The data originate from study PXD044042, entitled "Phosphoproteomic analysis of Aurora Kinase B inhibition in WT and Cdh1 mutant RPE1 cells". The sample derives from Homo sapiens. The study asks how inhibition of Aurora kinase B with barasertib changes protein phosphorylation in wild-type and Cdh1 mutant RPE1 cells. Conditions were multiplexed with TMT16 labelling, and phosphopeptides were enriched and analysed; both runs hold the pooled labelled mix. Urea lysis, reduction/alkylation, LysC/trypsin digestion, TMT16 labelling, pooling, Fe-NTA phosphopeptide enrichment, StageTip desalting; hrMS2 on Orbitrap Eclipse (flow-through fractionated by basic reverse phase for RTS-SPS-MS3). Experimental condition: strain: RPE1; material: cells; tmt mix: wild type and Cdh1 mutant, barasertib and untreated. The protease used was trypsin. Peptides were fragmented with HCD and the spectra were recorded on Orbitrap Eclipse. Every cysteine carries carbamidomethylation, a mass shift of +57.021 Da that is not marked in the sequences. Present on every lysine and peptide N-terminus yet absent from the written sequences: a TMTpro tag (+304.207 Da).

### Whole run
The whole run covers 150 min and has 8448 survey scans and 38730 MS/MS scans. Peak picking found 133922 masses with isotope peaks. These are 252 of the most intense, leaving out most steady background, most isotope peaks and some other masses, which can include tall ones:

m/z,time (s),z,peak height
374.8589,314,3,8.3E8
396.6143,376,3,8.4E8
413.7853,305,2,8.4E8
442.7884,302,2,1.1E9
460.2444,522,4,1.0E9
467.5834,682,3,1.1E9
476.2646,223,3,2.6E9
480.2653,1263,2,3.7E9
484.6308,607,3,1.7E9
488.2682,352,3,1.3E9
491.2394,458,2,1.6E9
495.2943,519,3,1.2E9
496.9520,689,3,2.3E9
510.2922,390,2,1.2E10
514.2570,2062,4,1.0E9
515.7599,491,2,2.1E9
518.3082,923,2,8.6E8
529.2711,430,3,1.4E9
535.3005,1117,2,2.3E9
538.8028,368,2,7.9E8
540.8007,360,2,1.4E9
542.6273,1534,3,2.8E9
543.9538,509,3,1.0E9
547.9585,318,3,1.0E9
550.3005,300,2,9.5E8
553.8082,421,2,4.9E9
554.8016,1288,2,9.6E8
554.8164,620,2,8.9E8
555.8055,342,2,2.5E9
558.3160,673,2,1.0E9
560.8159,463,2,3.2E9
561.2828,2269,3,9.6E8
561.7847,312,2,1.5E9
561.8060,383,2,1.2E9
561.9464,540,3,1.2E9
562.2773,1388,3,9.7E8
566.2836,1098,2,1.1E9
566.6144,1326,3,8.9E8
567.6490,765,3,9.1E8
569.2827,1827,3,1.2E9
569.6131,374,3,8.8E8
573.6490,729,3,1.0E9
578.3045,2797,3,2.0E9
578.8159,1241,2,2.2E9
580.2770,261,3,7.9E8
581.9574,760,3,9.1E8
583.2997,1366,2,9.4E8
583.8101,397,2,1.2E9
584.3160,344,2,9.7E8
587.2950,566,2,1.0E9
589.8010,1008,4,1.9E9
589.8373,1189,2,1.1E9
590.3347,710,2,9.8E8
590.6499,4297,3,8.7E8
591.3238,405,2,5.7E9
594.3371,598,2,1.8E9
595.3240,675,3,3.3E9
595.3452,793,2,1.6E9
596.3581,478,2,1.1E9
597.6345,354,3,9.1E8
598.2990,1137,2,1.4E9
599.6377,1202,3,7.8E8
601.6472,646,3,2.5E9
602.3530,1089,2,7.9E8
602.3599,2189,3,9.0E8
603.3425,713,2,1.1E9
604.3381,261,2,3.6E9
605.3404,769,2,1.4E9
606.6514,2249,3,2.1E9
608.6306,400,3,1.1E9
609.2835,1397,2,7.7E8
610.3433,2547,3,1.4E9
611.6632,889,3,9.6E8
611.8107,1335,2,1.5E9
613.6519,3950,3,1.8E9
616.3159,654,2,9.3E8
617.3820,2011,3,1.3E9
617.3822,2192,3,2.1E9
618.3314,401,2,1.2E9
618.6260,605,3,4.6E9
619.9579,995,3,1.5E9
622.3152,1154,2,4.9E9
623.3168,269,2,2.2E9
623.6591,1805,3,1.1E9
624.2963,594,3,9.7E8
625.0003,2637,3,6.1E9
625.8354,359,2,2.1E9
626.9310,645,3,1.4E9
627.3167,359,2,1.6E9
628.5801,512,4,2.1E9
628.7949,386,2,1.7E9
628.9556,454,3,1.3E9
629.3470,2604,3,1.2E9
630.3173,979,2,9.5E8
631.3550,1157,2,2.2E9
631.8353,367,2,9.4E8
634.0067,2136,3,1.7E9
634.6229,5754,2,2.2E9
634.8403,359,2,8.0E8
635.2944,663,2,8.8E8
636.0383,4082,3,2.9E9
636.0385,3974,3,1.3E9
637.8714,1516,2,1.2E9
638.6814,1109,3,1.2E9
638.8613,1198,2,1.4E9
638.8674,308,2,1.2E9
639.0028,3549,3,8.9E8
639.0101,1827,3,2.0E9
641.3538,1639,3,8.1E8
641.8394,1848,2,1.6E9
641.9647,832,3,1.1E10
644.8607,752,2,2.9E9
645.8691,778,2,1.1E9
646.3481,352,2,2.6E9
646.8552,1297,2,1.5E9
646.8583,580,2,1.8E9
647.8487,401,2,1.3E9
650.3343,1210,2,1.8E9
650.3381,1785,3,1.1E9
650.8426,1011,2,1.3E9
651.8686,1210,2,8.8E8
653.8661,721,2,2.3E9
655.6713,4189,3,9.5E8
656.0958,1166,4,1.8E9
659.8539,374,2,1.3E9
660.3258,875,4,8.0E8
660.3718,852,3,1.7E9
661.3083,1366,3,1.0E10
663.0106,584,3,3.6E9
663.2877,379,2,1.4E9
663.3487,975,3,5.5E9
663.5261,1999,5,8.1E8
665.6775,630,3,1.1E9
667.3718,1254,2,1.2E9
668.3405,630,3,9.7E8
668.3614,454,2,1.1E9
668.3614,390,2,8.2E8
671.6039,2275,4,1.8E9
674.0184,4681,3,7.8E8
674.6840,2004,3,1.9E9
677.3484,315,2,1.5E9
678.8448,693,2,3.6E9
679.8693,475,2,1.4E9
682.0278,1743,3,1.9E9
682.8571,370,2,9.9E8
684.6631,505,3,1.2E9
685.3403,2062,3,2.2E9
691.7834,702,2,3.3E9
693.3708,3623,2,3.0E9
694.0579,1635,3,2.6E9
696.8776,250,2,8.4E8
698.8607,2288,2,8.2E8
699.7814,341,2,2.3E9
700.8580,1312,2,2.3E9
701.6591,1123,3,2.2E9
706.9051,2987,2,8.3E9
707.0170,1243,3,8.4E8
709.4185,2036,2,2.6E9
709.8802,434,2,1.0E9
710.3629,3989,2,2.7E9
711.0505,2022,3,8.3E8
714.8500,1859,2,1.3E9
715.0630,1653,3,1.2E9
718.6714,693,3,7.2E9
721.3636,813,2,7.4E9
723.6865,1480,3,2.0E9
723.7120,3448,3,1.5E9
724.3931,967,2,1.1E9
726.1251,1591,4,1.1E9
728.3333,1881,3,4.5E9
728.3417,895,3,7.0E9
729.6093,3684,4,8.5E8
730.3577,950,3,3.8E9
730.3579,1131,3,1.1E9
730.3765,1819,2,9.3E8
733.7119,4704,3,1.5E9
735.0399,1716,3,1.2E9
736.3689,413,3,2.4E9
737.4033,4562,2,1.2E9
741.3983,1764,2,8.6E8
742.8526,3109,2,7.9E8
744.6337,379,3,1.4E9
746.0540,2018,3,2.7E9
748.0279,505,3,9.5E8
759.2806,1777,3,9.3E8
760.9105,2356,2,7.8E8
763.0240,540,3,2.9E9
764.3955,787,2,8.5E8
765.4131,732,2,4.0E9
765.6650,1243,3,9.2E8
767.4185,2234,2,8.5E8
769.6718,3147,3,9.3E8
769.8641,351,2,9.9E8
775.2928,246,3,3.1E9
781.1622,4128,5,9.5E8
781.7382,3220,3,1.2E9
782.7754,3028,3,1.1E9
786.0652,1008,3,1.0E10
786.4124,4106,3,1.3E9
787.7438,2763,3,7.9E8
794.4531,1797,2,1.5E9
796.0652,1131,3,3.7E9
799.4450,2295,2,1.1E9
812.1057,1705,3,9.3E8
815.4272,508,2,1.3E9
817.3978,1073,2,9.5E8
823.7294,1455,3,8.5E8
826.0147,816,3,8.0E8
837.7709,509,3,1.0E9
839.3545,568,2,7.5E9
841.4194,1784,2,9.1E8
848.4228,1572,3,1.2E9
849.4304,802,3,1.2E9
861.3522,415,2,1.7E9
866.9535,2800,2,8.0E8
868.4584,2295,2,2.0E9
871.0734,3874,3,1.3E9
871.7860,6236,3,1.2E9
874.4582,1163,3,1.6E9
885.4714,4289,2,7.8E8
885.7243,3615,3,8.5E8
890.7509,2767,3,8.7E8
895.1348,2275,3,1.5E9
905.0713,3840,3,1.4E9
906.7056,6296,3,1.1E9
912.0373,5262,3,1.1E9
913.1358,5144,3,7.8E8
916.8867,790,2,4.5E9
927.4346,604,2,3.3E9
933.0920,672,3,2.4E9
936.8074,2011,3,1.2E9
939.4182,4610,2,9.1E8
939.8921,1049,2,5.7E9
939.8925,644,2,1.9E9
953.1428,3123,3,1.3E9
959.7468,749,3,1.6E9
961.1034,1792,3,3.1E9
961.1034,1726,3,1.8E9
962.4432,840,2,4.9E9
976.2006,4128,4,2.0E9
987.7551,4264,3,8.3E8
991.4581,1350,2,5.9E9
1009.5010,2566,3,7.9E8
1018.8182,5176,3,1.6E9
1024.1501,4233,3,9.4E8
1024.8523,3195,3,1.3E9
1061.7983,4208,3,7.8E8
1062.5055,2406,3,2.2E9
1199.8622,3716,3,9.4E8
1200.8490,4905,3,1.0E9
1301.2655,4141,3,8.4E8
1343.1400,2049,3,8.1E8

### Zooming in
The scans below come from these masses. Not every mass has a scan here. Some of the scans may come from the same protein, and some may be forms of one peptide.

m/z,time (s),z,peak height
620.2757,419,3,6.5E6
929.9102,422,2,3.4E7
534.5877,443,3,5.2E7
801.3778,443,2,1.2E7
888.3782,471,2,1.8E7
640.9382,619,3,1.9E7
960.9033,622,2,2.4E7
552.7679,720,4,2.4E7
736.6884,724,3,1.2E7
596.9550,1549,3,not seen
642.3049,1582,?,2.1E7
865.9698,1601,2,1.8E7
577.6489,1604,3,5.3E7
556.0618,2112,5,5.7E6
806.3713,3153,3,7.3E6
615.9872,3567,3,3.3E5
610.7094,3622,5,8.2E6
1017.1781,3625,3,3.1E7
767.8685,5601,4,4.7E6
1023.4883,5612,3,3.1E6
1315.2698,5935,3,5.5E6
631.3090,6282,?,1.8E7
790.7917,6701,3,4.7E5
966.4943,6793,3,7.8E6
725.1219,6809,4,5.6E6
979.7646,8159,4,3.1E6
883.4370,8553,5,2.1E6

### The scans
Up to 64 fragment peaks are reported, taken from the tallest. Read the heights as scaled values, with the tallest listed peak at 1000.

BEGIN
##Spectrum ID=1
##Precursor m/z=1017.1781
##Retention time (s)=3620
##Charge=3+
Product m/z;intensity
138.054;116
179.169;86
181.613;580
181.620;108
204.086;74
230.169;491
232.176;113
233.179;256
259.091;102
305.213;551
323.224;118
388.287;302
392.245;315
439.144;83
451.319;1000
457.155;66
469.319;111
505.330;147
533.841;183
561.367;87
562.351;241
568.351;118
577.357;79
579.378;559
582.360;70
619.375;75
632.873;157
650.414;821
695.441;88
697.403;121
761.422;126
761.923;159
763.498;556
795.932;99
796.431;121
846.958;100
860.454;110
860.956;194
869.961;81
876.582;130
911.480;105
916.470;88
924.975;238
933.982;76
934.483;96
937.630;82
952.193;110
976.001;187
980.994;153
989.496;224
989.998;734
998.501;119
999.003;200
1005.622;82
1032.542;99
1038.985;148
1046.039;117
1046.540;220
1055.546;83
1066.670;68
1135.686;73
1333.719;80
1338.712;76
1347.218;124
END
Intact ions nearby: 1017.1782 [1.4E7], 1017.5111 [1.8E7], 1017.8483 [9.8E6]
Proposed sequence: SLKES[Phospho]EQES[Phospho]EEEILAQK (99%)
Source protein: HIRA-interacting protein 3 (HIRIP3, Q9BW71)
Interpreted peaks: 451.319 is y1+, 579.378 is y2+, 650.414 is y3+, 763.498 is y4+, 876.582 is y5+, 1005.622 is y6+, 392.245 is b1+, 505.330 is b2+, 937.630 is b3+, 469.319 is b3++, 1066.670 is b4+, 533.841 is b4++, 561.367 is y2-H2O+, 562.351 is y2-NH3+, 1135.686 is b5-H3PO4+, 568.351 is b5-H3PO4++, 632.873 is b6-H3PO4++, 761.422 is b8-H3PO4++, 305.213 is tag ion, 761.923 is b8-H3PO4++ 13C

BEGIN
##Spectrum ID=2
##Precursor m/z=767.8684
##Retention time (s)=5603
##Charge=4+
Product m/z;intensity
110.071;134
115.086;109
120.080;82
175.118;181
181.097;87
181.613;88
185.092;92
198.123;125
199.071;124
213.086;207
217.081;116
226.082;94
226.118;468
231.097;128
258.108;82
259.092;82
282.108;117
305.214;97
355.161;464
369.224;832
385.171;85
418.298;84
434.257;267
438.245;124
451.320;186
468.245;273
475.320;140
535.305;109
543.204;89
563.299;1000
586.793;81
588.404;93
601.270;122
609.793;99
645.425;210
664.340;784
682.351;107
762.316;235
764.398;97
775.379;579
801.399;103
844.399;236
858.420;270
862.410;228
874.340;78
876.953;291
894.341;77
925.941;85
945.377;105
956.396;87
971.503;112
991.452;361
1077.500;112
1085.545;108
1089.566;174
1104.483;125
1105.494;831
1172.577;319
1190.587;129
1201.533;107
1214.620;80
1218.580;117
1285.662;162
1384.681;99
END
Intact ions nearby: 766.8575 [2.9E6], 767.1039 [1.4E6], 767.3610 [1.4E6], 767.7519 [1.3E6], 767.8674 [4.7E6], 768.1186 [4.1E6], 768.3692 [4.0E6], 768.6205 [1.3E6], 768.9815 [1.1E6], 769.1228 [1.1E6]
Proposed sequence: EEPDSENIPQELLSNLGHPES[Phospho]PPR (99%)
Source protein: S-phase kinase-associated protein 2 (SKP2, Q13309)
Interpreted peaks: 175.118 is y1+, 369.224 is y3+, 762.316 is y6+, 956.396 is y8+, 925.941 is y16++, 434.257 is b1+, 563.299 is b2+, 775.379 is b4+, 862.410 is b5+, 991.452 is b6+, 1105.494 is b7+, 1218.580 is b8+, 438.245 is y4-H3PO4+, 664.340 is y6-H3PO4+, 801.399 is y7-H3PO4+, 858.420 is y8-H3PO4+, 971.503 is y9-H3PO4+, 1085.545 is y10-H3PO4+, 1172.577 is y11-H3PO4+, 586.793 is y11-H3PO4++, 1285.662 is y12-H3PO4+, 764.398 is y14-H3PO4++, 876.953 is y16-H3PO4++, 844.399 is b5-H2O+, 535.305 is a2+, 1077.500 is a7+, 1190.587 is a8+, 185.092 is internal PD-CO, 198.123 is internal PQ-CO, 199.071 is internal SE-H2O, 213.086 is internal PD, 217.081 is internal SE, 226.118 is internal PQ, 258.108 is internal QE, 355.161 is internal PQE, 468.245 is internal IPQE, 543.204 is internal PDSEN, 110.071 is immonium H, 305.214 is tag ion

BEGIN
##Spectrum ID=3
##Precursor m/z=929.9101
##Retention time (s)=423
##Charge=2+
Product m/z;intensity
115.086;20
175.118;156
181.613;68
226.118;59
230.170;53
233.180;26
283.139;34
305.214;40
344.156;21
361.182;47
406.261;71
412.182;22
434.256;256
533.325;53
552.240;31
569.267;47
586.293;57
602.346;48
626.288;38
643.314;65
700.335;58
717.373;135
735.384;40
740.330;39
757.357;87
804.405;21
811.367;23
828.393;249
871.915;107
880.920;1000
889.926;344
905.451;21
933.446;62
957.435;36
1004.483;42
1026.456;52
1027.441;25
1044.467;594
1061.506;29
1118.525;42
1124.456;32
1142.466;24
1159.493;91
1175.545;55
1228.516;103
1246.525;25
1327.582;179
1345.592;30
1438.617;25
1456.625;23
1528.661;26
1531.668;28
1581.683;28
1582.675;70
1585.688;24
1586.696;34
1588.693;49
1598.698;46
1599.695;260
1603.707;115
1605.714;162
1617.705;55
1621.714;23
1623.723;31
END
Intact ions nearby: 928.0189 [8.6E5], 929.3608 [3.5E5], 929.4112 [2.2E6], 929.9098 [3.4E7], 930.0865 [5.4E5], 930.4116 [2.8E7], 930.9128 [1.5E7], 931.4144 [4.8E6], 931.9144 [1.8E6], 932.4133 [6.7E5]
Proposed sequence: EVS[Phospho]DSEAGGGPQGER (99%)
Source protein: HIRA-interacting protein 3 (HIRIP3, Q9BW71)
Interpreted peaks: 175.118 is y1+, 361.182 is y3+, 586.293 is y5+, 643.314 is y6+, 757.357 is y8+, 828.393 is y9+, 957.435 is y10+, 1044.467 is y11+, 434.256 is b1+, 533.325 is b2+, 344.156 is y3-NH3+, 569.267 is y5-NH3+, 626.288 is y6-NH3+, 740.330 is y8-NH3+, 811.367 is y9-NH3+, 1026.456 is y11-H2O+, 1027.441 is y11-NH3+, 1142.466 is y12-NH3+, 1228.516 is y13-H3PO4+, 1327.582 is y14-H3PO4+, 602.346 is b3-H3PO4+, 717.373 is b4-H3PO4+, 804.405 is b5-H3PO4+, 933.446 is b6-H3PO4+, 1004.483 is b7-H3PO4+, 1061.506 is b8-H3PO4+, 1118.525 is b9-H3PO4+, 1175.545 is b10-H3PO4+, 406.261 is a1+, 880.920 is precursor-H3PO4++, 226.118 is internal PQ, 283.139 is internal GPQ, 412.182 is internal PQGE, 305.214 is tag ion

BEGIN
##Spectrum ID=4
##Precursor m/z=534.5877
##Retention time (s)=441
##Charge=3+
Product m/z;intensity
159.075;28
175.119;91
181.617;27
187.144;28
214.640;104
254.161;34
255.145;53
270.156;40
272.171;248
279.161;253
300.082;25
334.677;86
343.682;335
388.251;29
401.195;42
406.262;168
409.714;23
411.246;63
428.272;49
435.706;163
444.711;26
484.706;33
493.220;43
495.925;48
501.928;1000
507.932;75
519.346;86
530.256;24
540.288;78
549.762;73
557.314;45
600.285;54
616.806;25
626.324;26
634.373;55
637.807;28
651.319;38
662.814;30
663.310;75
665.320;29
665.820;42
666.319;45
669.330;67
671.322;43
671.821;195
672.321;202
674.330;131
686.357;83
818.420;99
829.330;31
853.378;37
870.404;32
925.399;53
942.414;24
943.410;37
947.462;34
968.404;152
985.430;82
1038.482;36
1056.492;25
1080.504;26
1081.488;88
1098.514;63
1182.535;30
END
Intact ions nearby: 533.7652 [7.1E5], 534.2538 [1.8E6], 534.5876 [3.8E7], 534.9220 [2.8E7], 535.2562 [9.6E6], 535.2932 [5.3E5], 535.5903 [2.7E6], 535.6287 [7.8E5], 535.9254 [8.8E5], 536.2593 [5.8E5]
Proposed sequence: TLDS[Phospho]DEERPR (99%)
Source protein: HIRA-interacting protein 3 (HIRIP3, Q9BW71)
Interpreted peaks: 175.119 is y1+, 272.171 is y2+, 428.272 is y3+, 214.640 is y3++, 557.314 is y4+, 279.161 is y4++, 686.357 is y5+, 343.682 is y5++, 401.195 is y6++, 406.262 is b1+, 519.346 is b2+, 634.373 is b3+, 254.161 is y2-H2O+, 255.145 is y2-NH3+, 411.246 is y3-NH3+, 540.288 is y4-NH3+, 270.156 is y4-H2O++, 669.330 is y5-NH3+, 334.677 is y5-H2O++, 870.404 is y7-H3PO4+, 435.706 is y7-H3PO4++, 985.430 is y8-H3PO4+, 493.220 is y8-H3PO4++, 1098.514 is y9-H3PO4+, 549.762 is y9-H3PO4++, 818.420 is b5-H3PO4+, 947.462 is b6-H3PO4+, 616.806 is b8-H3PO4++, 501.928 is precursor-H3PO4+++

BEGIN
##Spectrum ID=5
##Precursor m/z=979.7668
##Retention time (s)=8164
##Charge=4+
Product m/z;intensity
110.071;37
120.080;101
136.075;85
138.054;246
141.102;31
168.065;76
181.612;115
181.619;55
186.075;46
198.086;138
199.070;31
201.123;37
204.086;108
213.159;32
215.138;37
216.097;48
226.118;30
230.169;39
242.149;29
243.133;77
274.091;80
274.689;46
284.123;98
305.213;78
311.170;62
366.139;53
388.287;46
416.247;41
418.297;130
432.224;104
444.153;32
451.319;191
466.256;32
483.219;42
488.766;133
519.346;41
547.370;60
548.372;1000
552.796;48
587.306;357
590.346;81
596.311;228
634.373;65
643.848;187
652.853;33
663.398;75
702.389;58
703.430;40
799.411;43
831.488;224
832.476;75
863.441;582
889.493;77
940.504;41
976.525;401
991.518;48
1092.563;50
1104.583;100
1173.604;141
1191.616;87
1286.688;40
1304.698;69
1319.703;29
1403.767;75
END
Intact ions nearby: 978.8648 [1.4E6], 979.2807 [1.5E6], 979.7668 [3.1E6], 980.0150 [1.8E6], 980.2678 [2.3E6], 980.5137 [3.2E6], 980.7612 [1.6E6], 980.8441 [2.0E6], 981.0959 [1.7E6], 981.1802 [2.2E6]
Proposed sequence: ITDNDIQSLVLEIEGTNVSTTYITCPADPK (99%)
Source protein: Cilia- and flagella-associated protein 20 (CFAP20, Q9Y6A4)
Interpreted peaks: 451.319 is y1+, 548.372 is y2+, 274.689 is y2++, 663.398 is y3+, 831.488 is y5+, 416.247 is y5++, 991.518 is y6+, 1092.563 is y7+, 418.297 is b1+, 519.346 is b2+, 634.373 is b3+, 863.441 is b5+, 976.525 is b6+, 1104.583 is b7+, 1191.616 is b8+, 1304.698 is b9+, 1403.767 is b10+, 1173.604 is b8-H2O+, 1286.688 is b9-H2O+, 198.086 is internal QS-H2O, 201.123 is internal SL, 213.159 is internal LV, 215.138 is internal IT, 216.097 is internal QS, 242.149 is internal IQ, 243.133 is internal LE, 284.123 is internal PAD, 444.153 is internal CPAD, 136.075 is immonium Y, 305.213 is tag ion

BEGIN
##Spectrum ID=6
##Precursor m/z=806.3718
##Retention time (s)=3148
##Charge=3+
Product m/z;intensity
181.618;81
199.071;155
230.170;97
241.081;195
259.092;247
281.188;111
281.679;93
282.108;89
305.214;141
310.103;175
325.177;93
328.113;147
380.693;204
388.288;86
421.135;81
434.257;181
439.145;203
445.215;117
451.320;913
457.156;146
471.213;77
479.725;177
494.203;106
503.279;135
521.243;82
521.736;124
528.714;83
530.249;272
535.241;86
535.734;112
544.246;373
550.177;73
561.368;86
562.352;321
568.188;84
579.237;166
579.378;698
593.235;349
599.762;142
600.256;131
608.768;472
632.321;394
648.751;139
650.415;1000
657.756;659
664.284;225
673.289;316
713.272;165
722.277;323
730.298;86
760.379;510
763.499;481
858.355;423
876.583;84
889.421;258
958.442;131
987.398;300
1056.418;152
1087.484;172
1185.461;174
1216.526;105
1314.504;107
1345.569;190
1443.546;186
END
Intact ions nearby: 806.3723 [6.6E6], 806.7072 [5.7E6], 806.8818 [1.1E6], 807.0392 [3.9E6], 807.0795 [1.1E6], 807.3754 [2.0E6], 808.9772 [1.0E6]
Compared with scan 1, this peptide measures about 632.42 Da lighter. Recurring here: scan 1's y1+, y2+, y3+, y4+ and y5+. Shifted by that mass: scan 1's b4+ to 434.257 (b1+ here).
Proposed sequence: ES[Phospho]EQES[Phospho]EEEILAQK (99%)
Source protein: HIRA-interacting protein 3 (HIRIP3, Q9BW71)
Interpreted peaks: 451.320 is y1+, 579.378 is y2+, 650.415 is y3+, 763.499 is y4+, 876.583 is y5+, 434.257 is b1+, 730.298 is b3+, 858.355 is b4+, 987.398 is b5+, 561.368 is y2-H2O+, 562.352 is y2-NH3+, 281.679 is y2-NH3++, 503.279 is b2-H3PO4+, 632.321 is b3-H3PO4+, 760.379 is b4-H3PO4+, 889.421 is b5-H3PO4+, 1056.418 is b6-H3PO4+, 1185.461 is b7-H3PO4+, 1314.504 is b8-H3PO4+, 1443.546 is b9-H3PO4+, 241.081 is internal EE-H2O, 259.092 is internal EE, 305.214 is tag ion

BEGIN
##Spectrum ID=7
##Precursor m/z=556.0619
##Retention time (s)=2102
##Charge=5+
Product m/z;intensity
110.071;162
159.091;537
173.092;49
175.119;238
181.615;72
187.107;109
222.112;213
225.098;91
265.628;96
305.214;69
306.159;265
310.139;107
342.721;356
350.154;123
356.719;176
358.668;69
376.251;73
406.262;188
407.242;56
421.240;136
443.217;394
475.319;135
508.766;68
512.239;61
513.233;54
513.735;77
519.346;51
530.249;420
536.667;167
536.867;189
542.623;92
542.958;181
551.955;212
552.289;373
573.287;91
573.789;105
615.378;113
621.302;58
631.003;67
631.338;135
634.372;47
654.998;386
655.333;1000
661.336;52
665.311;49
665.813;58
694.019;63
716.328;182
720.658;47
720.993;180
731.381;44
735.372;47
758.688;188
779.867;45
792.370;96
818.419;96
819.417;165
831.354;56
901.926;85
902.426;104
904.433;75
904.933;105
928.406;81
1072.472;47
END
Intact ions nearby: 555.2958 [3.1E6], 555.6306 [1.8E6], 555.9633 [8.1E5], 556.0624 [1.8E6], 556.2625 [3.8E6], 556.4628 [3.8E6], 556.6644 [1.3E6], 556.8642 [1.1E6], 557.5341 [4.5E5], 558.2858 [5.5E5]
Compared with scan 4, the neutral mass is about 1174.53 Da heavier. The peaks in common include scan 4's b1+, b2+, b3+ and y1+.
Proposed sequence: TLDS[Phospho]DEERPRPAPPDWSHMR (99%)
Source protein: HIRA-interacting protein 3 (HIRIP3, Q9BW71)
Interpreted peaks: 175.119 is y1+, 306.159 is y2+, 443.217 is y3+, 222.112 is y3++, 530.249 is y4+, 265.628 is y4++, 716.328 is y5+, 358.668 is y5++, 831.354 is y6+, 928.406 is y7+, 310.139 is y7+++, 513.233 is y8++, 406.262 is b1+, 519.346 is b2+, 634.372 is b3+, 792.370 is b10++, 512.239 is y4-H2O+, 350.154 is y5-NH3++, 818.419 is b5-H3PO4+, 110.071 is immonium H, 159.091 is immonium W, 305.214 is tag ion

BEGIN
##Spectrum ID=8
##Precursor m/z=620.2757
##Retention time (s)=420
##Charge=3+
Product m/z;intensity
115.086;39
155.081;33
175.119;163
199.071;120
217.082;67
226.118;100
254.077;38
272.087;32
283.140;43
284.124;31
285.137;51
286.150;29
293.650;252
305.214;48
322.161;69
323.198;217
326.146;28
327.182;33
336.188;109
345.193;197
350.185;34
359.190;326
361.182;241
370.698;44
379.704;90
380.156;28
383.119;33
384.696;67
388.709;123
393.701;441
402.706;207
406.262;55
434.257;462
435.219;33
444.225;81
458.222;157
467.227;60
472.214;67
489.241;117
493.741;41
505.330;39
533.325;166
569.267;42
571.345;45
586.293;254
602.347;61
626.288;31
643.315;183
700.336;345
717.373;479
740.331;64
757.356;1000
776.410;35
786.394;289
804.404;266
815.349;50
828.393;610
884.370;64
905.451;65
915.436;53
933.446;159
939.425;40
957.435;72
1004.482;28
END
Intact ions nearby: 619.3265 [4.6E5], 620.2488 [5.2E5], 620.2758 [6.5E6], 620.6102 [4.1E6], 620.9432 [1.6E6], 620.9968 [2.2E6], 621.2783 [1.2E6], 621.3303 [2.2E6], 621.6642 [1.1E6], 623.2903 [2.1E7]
Same neutral mass as scan 3, in a different charge state and at about the same time. Recurring here: that scan's b2+, y1+, y3+, y5+, y6+, y8+, y9+ and y10+.
Proposed sequence: EVS[Phospho]DSEAGGGPQGER (99%)
Source protein: HIRA-interacting protein 3 (HIRIP3, Q9BW71)
Interpreted peaks: 175.119 is y1+, 361.182 is y3+, 489.241 is y4+, 586.293 is y5+, 293.650 is y5++, 643.315 is y6+, 322.161 is y6++, 757.356 is y8+, 828.393 is y9+, 957.435 is y10+, 434.257 is b1+, 533.325 is b2+, 815.349 is b4+, 286.150 is y2-H2O+, 472.214 is y4-NH3+, 569.267 is y5-NH3+, 285.137 is y5-NH3++, 626.288 is y6-NH3+, 740.331 is y8-NH3+, 939.425 is y10-H2O+, 602.347 is b3-H3PO4+, 717.373 is b4-H3PO4+, 804.404 is b5-H3PO4+, 884.370 is b5-H2O+, 933.446 is b6-H3PO4+, 1004.482 is b7-H3PO4+, 406.262 is a1+, 505.330 is a2+, 155.081 is internal GP, 199.071 is internal SE-H2O, 217.082 is internal SE, 226.118 is internal PQ, 283.140 is internal GPQ, 305.214 is tag ion

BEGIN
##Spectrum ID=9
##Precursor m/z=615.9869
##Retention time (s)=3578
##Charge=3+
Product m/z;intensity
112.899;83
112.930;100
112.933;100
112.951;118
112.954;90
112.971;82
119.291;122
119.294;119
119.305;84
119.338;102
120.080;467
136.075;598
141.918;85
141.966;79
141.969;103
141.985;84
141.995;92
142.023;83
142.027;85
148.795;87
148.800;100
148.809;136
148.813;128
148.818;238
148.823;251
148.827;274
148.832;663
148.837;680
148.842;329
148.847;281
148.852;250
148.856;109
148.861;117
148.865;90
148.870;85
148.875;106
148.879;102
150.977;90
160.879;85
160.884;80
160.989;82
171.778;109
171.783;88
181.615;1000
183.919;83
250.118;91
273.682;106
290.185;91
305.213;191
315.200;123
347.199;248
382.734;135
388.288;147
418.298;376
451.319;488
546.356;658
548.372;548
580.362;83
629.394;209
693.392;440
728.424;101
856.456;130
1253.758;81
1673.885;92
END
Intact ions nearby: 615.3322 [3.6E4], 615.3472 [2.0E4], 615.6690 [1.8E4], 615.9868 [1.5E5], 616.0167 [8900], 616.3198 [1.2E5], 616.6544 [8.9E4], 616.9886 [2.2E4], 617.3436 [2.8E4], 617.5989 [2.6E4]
Proposed sequence: LQM[Oxidation]YFQS[Phospho]PK (99%)
Source protein: Protein mono-ADP-ribosyltransferase PARP14 (PARP14, Q460N5)
Interpreted peaks: 451.319 is y1+, 548.372 is y2+, 418.298 is b1+, 546.356 is b2+, 693.392 is b3+, 856.456 is b4+, 629.394 is b3-CH4SO+, 120.080 is immonium F, 136.075 is immonium Y, 305.213 is tag ion

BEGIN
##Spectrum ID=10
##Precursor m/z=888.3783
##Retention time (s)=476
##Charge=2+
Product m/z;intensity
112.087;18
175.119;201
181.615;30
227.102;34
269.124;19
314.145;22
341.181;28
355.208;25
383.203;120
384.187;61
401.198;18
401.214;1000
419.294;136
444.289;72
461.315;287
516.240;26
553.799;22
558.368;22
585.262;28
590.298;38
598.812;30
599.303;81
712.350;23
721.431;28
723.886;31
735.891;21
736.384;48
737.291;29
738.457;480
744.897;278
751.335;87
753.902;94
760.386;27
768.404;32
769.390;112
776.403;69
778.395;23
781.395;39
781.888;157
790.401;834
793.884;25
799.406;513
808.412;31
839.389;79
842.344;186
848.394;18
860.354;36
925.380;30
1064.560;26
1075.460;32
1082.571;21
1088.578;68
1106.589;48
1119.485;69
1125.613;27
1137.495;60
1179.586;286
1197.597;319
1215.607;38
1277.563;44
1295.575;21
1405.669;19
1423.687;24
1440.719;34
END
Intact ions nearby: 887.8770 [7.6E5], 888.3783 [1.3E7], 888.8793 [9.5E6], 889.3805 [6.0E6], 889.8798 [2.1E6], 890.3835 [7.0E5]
Proposed sequence: RPPT[Phospho]PCS[Phospho]DPER (99%)
Source protein: HIRA-interacting protein 3 (HIRIP3, Q9BW71)
Interpreted peaks: 175.119 is y1+, 401.214 is y3+, 516.240 is y4+, 461.315 is b1+, 558.368 is b2+, 383.203 is y3-H2O+, 384.187 is y3-NH3+, 585.262 is y5-H3PO4+, 842.344 is y7-H3PO4+, 738.457 is b4-H3PO4+, 1277.563 is b8-H3PO4+, 839.389 is precursor-H3PO4++, 112.087 is immonium R-NH3

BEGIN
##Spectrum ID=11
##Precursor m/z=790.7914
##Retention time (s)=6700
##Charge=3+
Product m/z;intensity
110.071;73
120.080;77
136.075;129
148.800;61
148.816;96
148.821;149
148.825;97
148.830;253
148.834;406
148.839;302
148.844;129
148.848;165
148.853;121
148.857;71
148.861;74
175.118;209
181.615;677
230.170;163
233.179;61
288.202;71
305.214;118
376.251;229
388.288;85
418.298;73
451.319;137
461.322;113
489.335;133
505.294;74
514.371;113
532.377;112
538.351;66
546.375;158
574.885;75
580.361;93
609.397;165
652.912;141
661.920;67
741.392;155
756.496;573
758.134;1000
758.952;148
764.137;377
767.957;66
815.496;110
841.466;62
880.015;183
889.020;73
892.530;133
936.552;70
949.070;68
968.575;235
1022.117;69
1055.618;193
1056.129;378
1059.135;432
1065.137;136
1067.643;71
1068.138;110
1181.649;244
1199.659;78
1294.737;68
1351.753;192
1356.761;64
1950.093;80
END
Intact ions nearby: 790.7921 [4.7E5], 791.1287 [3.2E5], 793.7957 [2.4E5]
Proposed sequence: ALKGLGS[Phospho]SPDLELLLR (95%)
Source protein: Solute carrier family 35 member C2 (SLC35C2, Q9NQQ7)
Interpreted peaks: 175.118 is y1+, 288.202 is y2+, 514.371 is y4+, 756.496 is y6+, 968.575 is y8+, 1055.618 is y9+, 376.251 is b1+, 489.335 is b2+, 461.322 is b3++, 546.375 is b5++, 574.885 is b6++, 1181.649 is y11-H3PO4+, 1294.737 is y12-H3PO4+, 1351.753 is y13-H3PO4+, 892.530 is y14-H3PO4++, 949.070 is y15-H3PO4++, 609.397 is b7-H3PO4++, 652.912 is b8-H3PO4++, 758.952 is b10-H3PO4++, 815.496 is b11-H3PO4++, 880.015 is b12-H3PO4++, 936.552 is b13-H3PO4++, 758.134 is precursor-H3PO4+++, 305.214 is tag ion

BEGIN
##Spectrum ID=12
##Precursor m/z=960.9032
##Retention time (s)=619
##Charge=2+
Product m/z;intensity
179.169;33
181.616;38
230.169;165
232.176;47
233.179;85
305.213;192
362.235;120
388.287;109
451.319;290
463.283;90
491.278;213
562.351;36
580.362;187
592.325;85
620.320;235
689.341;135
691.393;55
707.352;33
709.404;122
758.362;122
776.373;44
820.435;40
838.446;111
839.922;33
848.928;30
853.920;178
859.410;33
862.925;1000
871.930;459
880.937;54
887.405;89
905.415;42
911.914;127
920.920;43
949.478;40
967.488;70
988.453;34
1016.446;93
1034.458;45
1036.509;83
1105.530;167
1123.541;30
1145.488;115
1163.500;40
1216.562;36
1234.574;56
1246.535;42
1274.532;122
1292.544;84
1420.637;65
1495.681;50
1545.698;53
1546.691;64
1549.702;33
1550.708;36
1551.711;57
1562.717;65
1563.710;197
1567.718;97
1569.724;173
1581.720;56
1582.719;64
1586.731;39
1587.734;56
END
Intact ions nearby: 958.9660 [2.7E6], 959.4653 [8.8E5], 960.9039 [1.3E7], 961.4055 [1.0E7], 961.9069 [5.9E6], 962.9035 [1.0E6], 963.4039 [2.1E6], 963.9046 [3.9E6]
Proposed sequence: GEES[Phospho]S[Phospho]EEEEK (99%)
Source protein: HIRA-interacting protein 3 (HIRIP3, Q9BW71)
Interpreted peaks: 451.319 is y1+, 580.362 is y2+, 709.404 is y3+, 838.446 is y4+, 967.488 is y5+, 362.235 is b1+, 491.278 is b2+, 620.320 is b3+, 562.351 is y2-H2O+, 691.393 is y3-H2O+, 820.435 is y4-H2O+, 949.478 is y5-H2O+, 1036.509 is y6-H3PO4+, 689.341 is b4-H3PO4+, 463.283 is a2+, 592.325 is a3+, 911.914 is precursor-H3PO4++, 305.213 is tag ion

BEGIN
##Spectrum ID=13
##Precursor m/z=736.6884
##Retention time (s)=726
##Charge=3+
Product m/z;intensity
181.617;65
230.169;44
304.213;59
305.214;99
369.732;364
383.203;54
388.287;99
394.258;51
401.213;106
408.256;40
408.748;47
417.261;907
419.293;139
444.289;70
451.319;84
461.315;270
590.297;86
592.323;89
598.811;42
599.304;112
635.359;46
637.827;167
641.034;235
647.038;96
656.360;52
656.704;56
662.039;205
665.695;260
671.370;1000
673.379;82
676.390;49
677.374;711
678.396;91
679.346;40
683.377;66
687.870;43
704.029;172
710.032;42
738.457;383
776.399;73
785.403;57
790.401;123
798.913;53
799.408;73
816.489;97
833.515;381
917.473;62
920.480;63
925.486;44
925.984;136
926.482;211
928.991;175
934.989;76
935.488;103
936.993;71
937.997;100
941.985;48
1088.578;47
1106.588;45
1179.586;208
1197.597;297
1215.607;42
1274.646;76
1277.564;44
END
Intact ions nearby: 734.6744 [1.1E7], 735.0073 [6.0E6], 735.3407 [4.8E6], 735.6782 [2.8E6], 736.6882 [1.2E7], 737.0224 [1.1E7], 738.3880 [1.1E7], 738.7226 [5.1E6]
Proposed sequence: RPPT[Phospho]PCS[Phospho]DPERK (90%)
Source protein: HIRA-interacting protein 3 (HIRIP3, Q9BW71)
Interpreted peaks: 451.319 is y1+, 304.213 is y2++, 833.515 is y4+, 417.261 is y4++, 461.315 is b1+, 816.489 is y4-NH3+, 408.256 is y4-H2O++, 408.748 is y4-NH3++, 1274.646 is y8-H3PO4+, 637.827 is y8-H3PO4++, 738.457 is b4-H3PO4+, 369.732 is b4-H3PO4++, 1277.564 is b8-H3PO4+, 704.029 is precursor-H3PO4+++, 383.203 is internal PER, 305.214 is tag ion

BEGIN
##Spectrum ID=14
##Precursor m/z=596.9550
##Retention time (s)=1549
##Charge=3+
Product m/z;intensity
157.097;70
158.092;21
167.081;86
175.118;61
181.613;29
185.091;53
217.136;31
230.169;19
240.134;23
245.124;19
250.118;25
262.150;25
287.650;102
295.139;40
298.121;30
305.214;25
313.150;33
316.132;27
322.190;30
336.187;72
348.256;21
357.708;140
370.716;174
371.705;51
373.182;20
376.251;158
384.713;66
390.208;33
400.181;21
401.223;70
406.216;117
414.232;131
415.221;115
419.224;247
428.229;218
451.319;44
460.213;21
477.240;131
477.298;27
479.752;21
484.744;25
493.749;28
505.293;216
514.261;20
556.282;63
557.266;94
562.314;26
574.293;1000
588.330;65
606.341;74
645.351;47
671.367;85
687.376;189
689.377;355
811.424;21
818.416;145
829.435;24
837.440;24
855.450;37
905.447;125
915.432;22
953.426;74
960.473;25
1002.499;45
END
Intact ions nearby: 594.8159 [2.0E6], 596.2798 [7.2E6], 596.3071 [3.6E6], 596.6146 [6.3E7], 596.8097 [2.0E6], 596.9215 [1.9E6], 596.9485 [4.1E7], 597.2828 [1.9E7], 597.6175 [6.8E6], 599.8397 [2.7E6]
Proposed sequence: AETT[Phospho]PSMIPSQSR (95%)
Source protein: CXADR-like membrane protein (CLMP, Q9H6B4)
Interpreted peaks: 175.118 is y1+, 262.150 is y2+, 390.208 is y3+, 477.240 is y4+, 574.293 is y5+, 287.650 is y5++, 687.376 is y6+, 818.416 is y7+, 905.447 is y8+, 1002.499 is y9+, 376.251 is b1+, 505.293 is b2+, 606.341 is b3+, 158.092 is y1-NH3+, 245.124 is y2-NH3+, 373.182 is y3-NH3+, 460.213 is y4-NH3+, 556.282 is y5-H2O+, 557.266 is y5-NH3+, 588.330 is b3-H2O+, 689.377 is b4-H3PO4+, 953.426 is b6-H2O+, 348.256 is a1+, 477.298 is a2+, 157.097 is internal PS-CO, 167.081 is internal PS-H2O, 185.091 is internal PS, 295.139 is internal PSQ-H2O, 298.121 is internal PSM-H2O, 313.150 is internal PSQ, 316.132 is internal PSM, 400.181 is internal PSQS, 305.214 is tag ion

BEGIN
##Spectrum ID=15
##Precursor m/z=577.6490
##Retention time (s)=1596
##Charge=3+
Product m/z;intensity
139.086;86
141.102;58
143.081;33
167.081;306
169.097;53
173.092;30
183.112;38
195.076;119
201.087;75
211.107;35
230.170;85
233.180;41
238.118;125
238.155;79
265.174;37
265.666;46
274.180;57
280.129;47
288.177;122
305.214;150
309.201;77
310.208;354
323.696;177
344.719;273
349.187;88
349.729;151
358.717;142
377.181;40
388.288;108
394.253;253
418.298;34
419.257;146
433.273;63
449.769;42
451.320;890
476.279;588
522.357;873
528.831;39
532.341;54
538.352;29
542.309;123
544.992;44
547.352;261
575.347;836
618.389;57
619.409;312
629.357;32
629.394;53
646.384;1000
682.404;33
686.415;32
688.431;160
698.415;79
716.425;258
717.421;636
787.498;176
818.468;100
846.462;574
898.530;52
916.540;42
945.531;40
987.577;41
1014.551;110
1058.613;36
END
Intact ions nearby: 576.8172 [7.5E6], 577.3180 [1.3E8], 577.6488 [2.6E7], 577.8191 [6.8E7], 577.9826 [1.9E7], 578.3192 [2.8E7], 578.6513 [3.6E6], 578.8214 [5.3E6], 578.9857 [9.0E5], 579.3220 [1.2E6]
Proposed sequence: NGVAAEVS[Phospho]PAK (99%)
Source protein: HIRA-interacting protein 3 (HIRIP3, Q9BW71)
Interpreted peaks: 451.320 is y1+, 522.357 is y2+, 619.409 is y3+, 310.208 is y3++, 419.257 is b1+, 476.279 is b2+, 575.347 is b3+, 646.384 is b4+, 717.421 is b5+, 846.462 is b6+, 945.531 is b7+, 688.431 is y4-H3PO4+, 344.719 is y4-H3PO4++, 787.498 is y5-H3PO4+, 394.253 is y5-H3PO4++, 916.540 is y6-H3PO4+, 987.577 is y7-H3PO4+, 1058.613 is y8-H3PO4+, 629.357 is b4-NH3+, 1014.551 is b8-H3PO4+, 547.352 is a3+, 618.389 is a4+, 818.468 is a6+, 544.992 is precursor-H3PO4+++, 141.102 is internal PA-CO, 143.081 is internal AA, 169.097 is internal PA, 173.092 is internal AE-CO, 201.087 is internal AE, 305.214 is tag ion

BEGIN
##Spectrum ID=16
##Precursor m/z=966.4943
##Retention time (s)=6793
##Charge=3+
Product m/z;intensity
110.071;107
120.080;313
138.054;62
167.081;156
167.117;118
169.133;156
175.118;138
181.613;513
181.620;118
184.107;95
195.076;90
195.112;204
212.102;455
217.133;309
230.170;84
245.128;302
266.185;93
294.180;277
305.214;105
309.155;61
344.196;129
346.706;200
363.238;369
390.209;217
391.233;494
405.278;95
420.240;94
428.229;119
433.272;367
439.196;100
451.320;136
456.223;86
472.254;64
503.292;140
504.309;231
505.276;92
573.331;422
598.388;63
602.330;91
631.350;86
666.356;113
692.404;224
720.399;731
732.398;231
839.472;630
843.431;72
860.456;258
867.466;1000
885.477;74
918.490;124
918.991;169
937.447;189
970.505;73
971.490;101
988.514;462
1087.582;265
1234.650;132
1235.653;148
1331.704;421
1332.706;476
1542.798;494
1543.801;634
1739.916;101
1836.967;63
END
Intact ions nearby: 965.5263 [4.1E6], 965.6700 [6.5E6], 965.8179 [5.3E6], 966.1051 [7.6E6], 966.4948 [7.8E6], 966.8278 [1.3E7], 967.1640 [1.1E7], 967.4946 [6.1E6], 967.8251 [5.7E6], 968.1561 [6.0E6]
Proposed sequence: QAS[Phospho]FFPPPVPNPFVQQTQIGSAR (99%)
Source protein: Lysophosphatidylcholine acyltransferase 2 (LPCAT2, Q7L5N7)
Interpreted peaks: 175.118 is y1+, 390.209 is y4+, 503.292 is y5+, 631.350 is y6+, 732.398 is y7+, 860.456 is y8+, 988.514 is y9+, 1087.582 is y10+, 1234.650 is y11+, 1331.704 is y12+, 666.356 is y12++, 1542.798 is y14+, 918.490 is y17++, 433.272 is b1+, 504.309 is b2+, 843.431 is y8-NH3+, 970.505 is y9-H2O+, 971.490 is y9-NH3+, 573.331 is b3-H3PO4+, 720.399 is b4-H3PO4+, 867.466 is b5-H3PO4+, 405.278 is a1+, 167.117 is internal PP-CO, 184.107 is internal PN-CO, 195.112 is internal PP, 212.102 is internal PN, 217.133 is internal FP-CO, 245.128 is internal FP, 294.180 is internal PPV, 309.155 is internal PNP, 344.196 is internal PFV, 391.233 is internal PPPV, 456.223 is internal PNPF, 472.254 is internal PFVQ, 505.276 is internal PPVPN, 602.330 is internal PPPVPN, 120.080 is immonium F, 305.214 is tag ion, 918.991 is y17++ 13C, 1235.653 is y11+ 13C, 1332.706 is y12+ 13C, 1543.801 is y14+ 13C

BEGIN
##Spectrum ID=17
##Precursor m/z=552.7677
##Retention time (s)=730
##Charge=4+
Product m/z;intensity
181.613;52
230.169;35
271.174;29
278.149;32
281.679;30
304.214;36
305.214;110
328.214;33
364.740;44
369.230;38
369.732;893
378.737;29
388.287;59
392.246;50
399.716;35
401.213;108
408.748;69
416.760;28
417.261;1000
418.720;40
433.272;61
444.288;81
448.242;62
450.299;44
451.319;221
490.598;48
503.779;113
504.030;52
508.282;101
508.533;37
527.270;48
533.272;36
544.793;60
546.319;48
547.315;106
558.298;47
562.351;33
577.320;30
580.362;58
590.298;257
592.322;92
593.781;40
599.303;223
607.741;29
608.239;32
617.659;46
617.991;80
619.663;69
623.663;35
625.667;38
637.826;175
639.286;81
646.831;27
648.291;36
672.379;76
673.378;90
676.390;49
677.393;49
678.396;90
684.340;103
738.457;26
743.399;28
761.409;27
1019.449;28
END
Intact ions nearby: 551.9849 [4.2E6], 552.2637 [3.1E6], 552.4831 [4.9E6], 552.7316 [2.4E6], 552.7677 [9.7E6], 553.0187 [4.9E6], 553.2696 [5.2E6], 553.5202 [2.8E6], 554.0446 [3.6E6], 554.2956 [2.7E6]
The same neutral mass as scan 13, in a different charge state and at about the same time. The peaks in common include that scan's y1+, y2++ and y4++.
Proposed sequence: RPPT[Phospho]PCS[Phospho]DPERK (90%)
Source protein: HIRA-interacting protein 3 (HIRIP3, Q9BW71)
Interpreted peaks: 451.319 is y1+, 304.214 is y2++, 417.261 is y4++, 328.214 is b3++, 418.720 is b4++, 408.748 is y4-NH3++, 637.826 is y8-H3PO4++, 271.174 is b2-NH3++, 738.457 is b4-H3PO4+, 369.732 is b4-H3PO4++, 639.286 is b8-H3PO4++, 305.214 is tag ion

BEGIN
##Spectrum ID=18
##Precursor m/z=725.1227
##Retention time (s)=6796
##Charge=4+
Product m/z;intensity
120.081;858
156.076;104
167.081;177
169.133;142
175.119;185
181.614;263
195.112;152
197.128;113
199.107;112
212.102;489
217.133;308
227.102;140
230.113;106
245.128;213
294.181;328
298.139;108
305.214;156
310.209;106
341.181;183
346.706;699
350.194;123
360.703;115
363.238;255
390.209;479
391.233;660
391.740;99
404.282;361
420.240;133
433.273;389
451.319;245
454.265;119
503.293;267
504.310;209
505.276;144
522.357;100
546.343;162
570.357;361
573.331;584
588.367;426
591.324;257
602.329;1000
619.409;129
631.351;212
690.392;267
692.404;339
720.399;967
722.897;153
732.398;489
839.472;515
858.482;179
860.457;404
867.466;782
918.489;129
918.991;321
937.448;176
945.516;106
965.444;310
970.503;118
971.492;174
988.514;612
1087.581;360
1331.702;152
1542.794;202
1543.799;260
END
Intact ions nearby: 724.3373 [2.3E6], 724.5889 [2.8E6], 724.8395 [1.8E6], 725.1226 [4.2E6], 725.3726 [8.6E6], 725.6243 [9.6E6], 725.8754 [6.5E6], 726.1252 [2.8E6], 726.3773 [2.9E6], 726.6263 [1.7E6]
Same neutral mass as scan 16, at another charge and at about the same time. The peaks in common include that scan's y6+, y7+, y8+, y9+, y10+, y12+, y14+ and y17++.
Proposed sequence: QAS[Phospho]FFPPPVPNPFVQQTQIGSAR (99%)
Source protein: Lysophosphatidylcholine acyltransferase 2 (LPCAT2, Q7L5N7)
Interpreted peaks: 175.119 is y1+, 390.209 is y4+, 503.293 is y5+, 631.351 is y6+, 732.398 is y7+, 860.457 is y8+, 988.514 is y9+, 1087.581 is y10+, 1331.702 is y12+, 1542.794 is y14+, 918.489 is y17++, 433.273 is b1+, 504.310 is b2+, 965.444 is b5+, 970.503 is y9-H2O+, 971.492 is y9-NH3+, 573.331 is b3-H3PO4+, 720.399 is b4-H3PO4+, 867.466 is b5-H3PO4+, 937.448 is a5+, 169.133 is internal PV-CO, 195.112 is internal PP, 197.128 is internal PV, 212.102 is internal PN, 217.133 is internal FP-CO, 230.113 is internal QT, 245.128 is internal FP, 294.181 is internal PPV, 391.233 is internal PPPV, 505.276 is internal PPVPN, 602.329 is internal PPPVPN, 120.081 is immonium F, 305.214 is tag ion, 1543.799 is y14+ 13C

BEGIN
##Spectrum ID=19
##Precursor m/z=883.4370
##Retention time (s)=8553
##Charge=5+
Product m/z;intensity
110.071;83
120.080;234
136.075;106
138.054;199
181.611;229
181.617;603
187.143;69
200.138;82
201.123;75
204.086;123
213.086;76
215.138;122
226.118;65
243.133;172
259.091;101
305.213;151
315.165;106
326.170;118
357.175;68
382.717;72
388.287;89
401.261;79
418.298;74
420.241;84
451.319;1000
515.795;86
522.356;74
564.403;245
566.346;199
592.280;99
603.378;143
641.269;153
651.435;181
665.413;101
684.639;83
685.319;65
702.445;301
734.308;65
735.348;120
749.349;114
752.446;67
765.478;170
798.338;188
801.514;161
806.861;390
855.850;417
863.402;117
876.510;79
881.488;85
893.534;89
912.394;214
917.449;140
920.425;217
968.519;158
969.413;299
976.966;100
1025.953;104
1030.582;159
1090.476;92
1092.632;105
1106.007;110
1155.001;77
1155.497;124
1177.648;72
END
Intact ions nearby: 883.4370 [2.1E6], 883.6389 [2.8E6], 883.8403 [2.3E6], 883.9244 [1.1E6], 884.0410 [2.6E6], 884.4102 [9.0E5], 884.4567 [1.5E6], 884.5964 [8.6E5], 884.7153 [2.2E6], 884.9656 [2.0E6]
Proposed sequence: DAEDS[Phospho]LHEWQDINLEELETLESNLLAQQNSLK (99%)
Source protein: DNA excision repair protein ERCC-5 (ERCC5, P28715)
Interpreted peaks: 451.319 is y1+, 564.403 is y2+, 651.435 is y3+, 765.478 is y4+, 893.534 is y5+, 1092.632 is y7+, 420.241 is b1+, 735.348 is b4+, 641.269 is b8++, 734.308 is b9++, 798.338 is b10++, 855.850 is b11++, 912.394 is b12++, 969.413 is b13++, 1025.953 is b14++, 1090.476 is b15++, 1155.001 is b16++, 876.510 is y5-NH3+, 917.449 is b6-H3PO4+, 592.280 is b8-H3PO4++, 685.319 is b9-H3PO4++, 749.349 is b10-H3PO4++, 806.861 is b11-H3PO4++, 863.402 is b12-H3PO4++, 920.425 is b13-H3PO4++, 976.966 is b14-H3PO4++, 1106.007 is b16-H3PO4++, 187.143 is internal TL-CO, 201.123 is internal SL, 215.138 is internal TL, 243.133 is internal LE, 259.091 is internal EE, 315.165 is internal SNL, 357.175 is internal QDI, 110.071 is immonium H, 305.213 is tag ion, 1155.497 is b16++ 13C

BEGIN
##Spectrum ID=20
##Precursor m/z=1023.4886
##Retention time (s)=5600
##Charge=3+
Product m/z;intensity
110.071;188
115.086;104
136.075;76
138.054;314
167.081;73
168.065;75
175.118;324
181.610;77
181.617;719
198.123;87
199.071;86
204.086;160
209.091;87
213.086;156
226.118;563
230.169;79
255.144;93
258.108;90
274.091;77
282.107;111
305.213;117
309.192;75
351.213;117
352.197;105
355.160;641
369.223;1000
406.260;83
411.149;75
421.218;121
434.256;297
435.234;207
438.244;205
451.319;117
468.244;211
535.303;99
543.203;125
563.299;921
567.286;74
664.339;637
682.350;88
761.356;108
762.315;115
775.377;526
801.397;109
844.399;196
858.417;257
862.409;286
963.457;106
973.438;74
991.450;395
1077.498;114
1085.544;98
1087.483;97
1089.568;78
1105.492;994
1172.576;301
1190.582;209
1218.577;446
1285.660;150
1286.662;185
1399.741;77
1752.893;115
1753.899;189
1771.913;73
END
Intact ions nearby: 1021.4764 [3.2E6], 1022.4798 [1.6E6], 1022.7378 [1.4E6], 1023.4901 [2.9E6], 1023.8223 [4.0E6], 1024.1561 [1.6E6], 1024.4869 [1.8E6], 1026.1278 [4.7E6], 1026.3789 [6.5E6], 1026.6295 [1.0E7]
The same neutral mass as scan 2, at another charge and at about the same time. The peaks in common include that scan's b4+, b5+, b6+, b7+, b8+, y1+, y3+ and y6+.
Proposed sequence: EEPDSENIPQELLSNLGHPES[Phospho]PPR (99%)
Source protein: S-phase kinase-associated protein 2 (SKP2, Q13309)
Interpreted peaks: 175.118 is y1+, 369.223 is y3+, 762.315 is y6+, 434.256 is b1+, 563.299 is b2+, 775.377 is b4+, 862.409 is b5+, 991.450 is b6+, 1105.492 is b7+, 1218.577 is b8+, 255.144 is y2-NH3+, 351.213 is y3-H2O+, 352.197 is y3-NH3+, 438.244 is y4-H3PO4+, 567.286 is y5-H3PO4+, 664.339 is y6-H3PO4+, 801.397 is y7-H3PO4+, 858.417 is y8-H3PO4+, 1085.544 is y10-H3PO4+, 1172.576 is y11-H3PO4+, 1285.660 is y12-H3PO4+, 1752.893 is y16-H3PO4+, 844.399 is b5-H2O+, 973.438 is b6-H2O+, 1087.483 is b7-H2O+, 406.260 is a1+, 535.303 is a2+, 963.457 is a6+, 1077.498 is a7+, 1190.582 is a8+, 198.123 is internal PQ-CO, 213.086 is internal PD, 226.118 is internal PQ, 258.108 is internal QE, 355.160 is internal PQE, 468.244 is internal IPQE, 543.203 is internal PDSEN, 110.071 is immonium H, 305.213 is tag ion, 1286.662 is y12-H3PO4+ 13C, 1753.899 is y16-H3PO4+ 13C

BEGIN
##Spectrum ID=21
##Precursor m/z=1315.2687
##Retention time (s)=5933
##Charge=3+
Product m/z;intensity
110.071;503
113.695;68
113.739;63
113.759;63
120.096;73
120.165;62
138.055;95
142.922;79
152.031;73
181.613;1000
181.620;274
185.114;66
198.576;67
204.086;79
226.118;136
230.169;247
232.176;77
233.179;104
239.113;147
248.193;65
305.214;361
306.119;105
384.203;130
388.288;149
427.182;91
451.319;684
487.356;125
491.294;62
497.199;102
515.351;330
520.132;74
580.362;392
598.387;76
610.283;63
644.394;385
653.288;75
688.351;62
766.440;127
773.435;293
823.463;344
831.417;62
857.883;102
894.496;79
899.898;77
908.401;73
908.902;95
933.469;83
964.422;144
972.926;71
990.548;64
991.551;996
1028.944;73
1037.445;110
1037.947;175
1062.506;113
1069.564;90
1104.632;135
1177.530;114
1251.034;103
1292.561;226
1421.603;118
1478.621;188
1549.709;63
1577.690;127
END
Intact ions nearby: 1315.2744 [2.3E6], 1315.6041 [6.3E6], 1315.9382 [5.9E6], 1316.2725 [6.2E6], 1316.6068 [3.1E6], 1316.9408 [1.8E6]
Proposed sequence: PLEECEDDEGVHTEELDS[Phospho]ELELPAGWEK (99%)
Source protein: Membrane-associated guanylate kinase, WW and PDZ domain-containing protein 1 (MAGI1, Q96QZ7)
Interpreted peaks: 451.319 is y1+, 580.362 is y2+, 766.440 is y3+, 823.463 is y4+, 894.496 is y5+, 991.551 is y6+, 1104.632 is y7+, 515.351 is b2+, 644.394 is b3+, 773.435 is b4+, 933.469 is b5+, 1062.506 is b6+, 1177.530 is b7+, 1292.561 is b8+, 1421.603 is b9+, 1478.621 is b10+, 1577.690 is b11+, 857.883 is b12++, 908.401 is b13++, 972.926 is b14++, 1037.445 is b15++, 487.356 is a2+, 226.118 is internal PAG, 239.113 is internal HT, 497.199 is internal HTEE, 520.132 is internal CEDD, 110.071 is immonium H, 305.214 is tag ion, 908.902 is b13++ 13C, 1037.947 is b15++ 13C

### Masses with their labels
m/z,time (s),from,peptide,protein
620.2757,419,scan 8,EVS[Phospho]DSEAGGGPQGER,HIRIP3
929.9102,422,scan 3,EVS[Phospho]DSEAGGGPQGER,HIRIP3
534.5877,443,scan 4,TLDS[Phospho]DEERPR,HIRIP3
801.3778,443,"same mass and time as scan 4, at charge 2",TLDS[Phospho]DEERPR,HIRIP3
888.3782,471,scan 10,RPPT[Phospho]PCS[Phospho]DPER,HIRIP3
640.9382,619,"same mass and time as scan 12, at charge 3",GEES[Phospho]S[Phospho]EEEEK,HIRIP3
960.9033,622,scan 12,GEES[Phospho]S[Phospho]EEEEK,HIRIP3
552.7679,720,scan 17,RPPT[Phospho]PCS[Phospho]DPERK,HIRIP3
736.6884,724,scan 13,RPPT[Phospho]PCS[Phospho]DPERK,HIRIP3
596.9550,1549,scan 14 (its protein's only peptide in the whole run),AETT[Phospho]PSMIPSQSR,CLMP (rests on one peptide)
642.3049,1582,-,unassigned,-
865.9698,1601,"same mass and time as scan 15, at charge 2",NGVAAEVS[Phospho]PAK,HIRIP3
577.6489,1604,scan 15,NGVAAEVS[Phospho]PAK,HIRIP3
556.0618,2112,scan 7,TLDS[Phospho]DEERPRPAPPDWSHMR,HIRIP3
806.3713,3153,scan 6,ES[Phospho]EQES[Phospho]EEEILAQK,HIRIP3
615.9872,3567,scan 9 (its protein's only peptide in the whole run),LQM[Oxidation]YFQS[Phospho]PK,PARP14 (rests on one peptide)
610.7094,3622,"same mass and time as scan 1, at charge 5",SLKES[Phospho]EQES[Phospho]EEEILAQK,HIRIP3
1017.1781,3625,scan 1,SLKES[Phospho]EQES[Phospho]EEEILAQK,HIRIP3
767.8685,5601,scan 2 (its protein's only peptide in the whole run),EEPDSENIPQELLSNLGHPES[Phospho]PPR,SKP2 (rests on one peptide)
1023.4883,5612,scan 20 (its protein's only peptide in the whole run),EEPDSENIPQELLSNLGHPES[Phospho]PPR,SKP2 (rests on one peptide)
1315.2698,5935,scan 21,PLEECEDDEGVHTEELDS[Phospho]ELELPAGWEK,MAGI1
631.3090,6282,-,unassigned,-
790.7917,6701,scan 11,ALKGLGS[Phospho]SPDLELLLR,SLC35C2
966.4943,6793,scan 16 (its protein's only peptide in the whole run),QAS[Phospho]FFPPPVPNPFVQQTQIGSAR,LPCAT2 (rests on one peptide)
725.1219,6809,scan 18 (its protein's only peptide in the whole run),QAS[Phospho]FFPPPVPNPFVQQTQIGSAR,LPCAT2 (rests on one peptide)
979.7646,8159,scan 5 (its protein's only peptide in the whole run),ITDNDIQSLVLEIEGTNVSTTYITCPADPK,CFAP20 (rests on one peptide)
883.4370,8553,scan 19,DAEDS[Phospho]LHEWQDINLEELETLESNLLAQQNSLK,ERCC5

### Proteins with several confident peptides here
- Scans 1, 3, 4, 6, 7, 8, 10, 12, 13, 15 and 17: 9 peptides of HIRA-interacting protein 3 (HIRIP3, Q9BW71). These scans cover residues 81-92, 118-128, 156-165, 219-235, 368-382 and 527-546 of its 556 residues.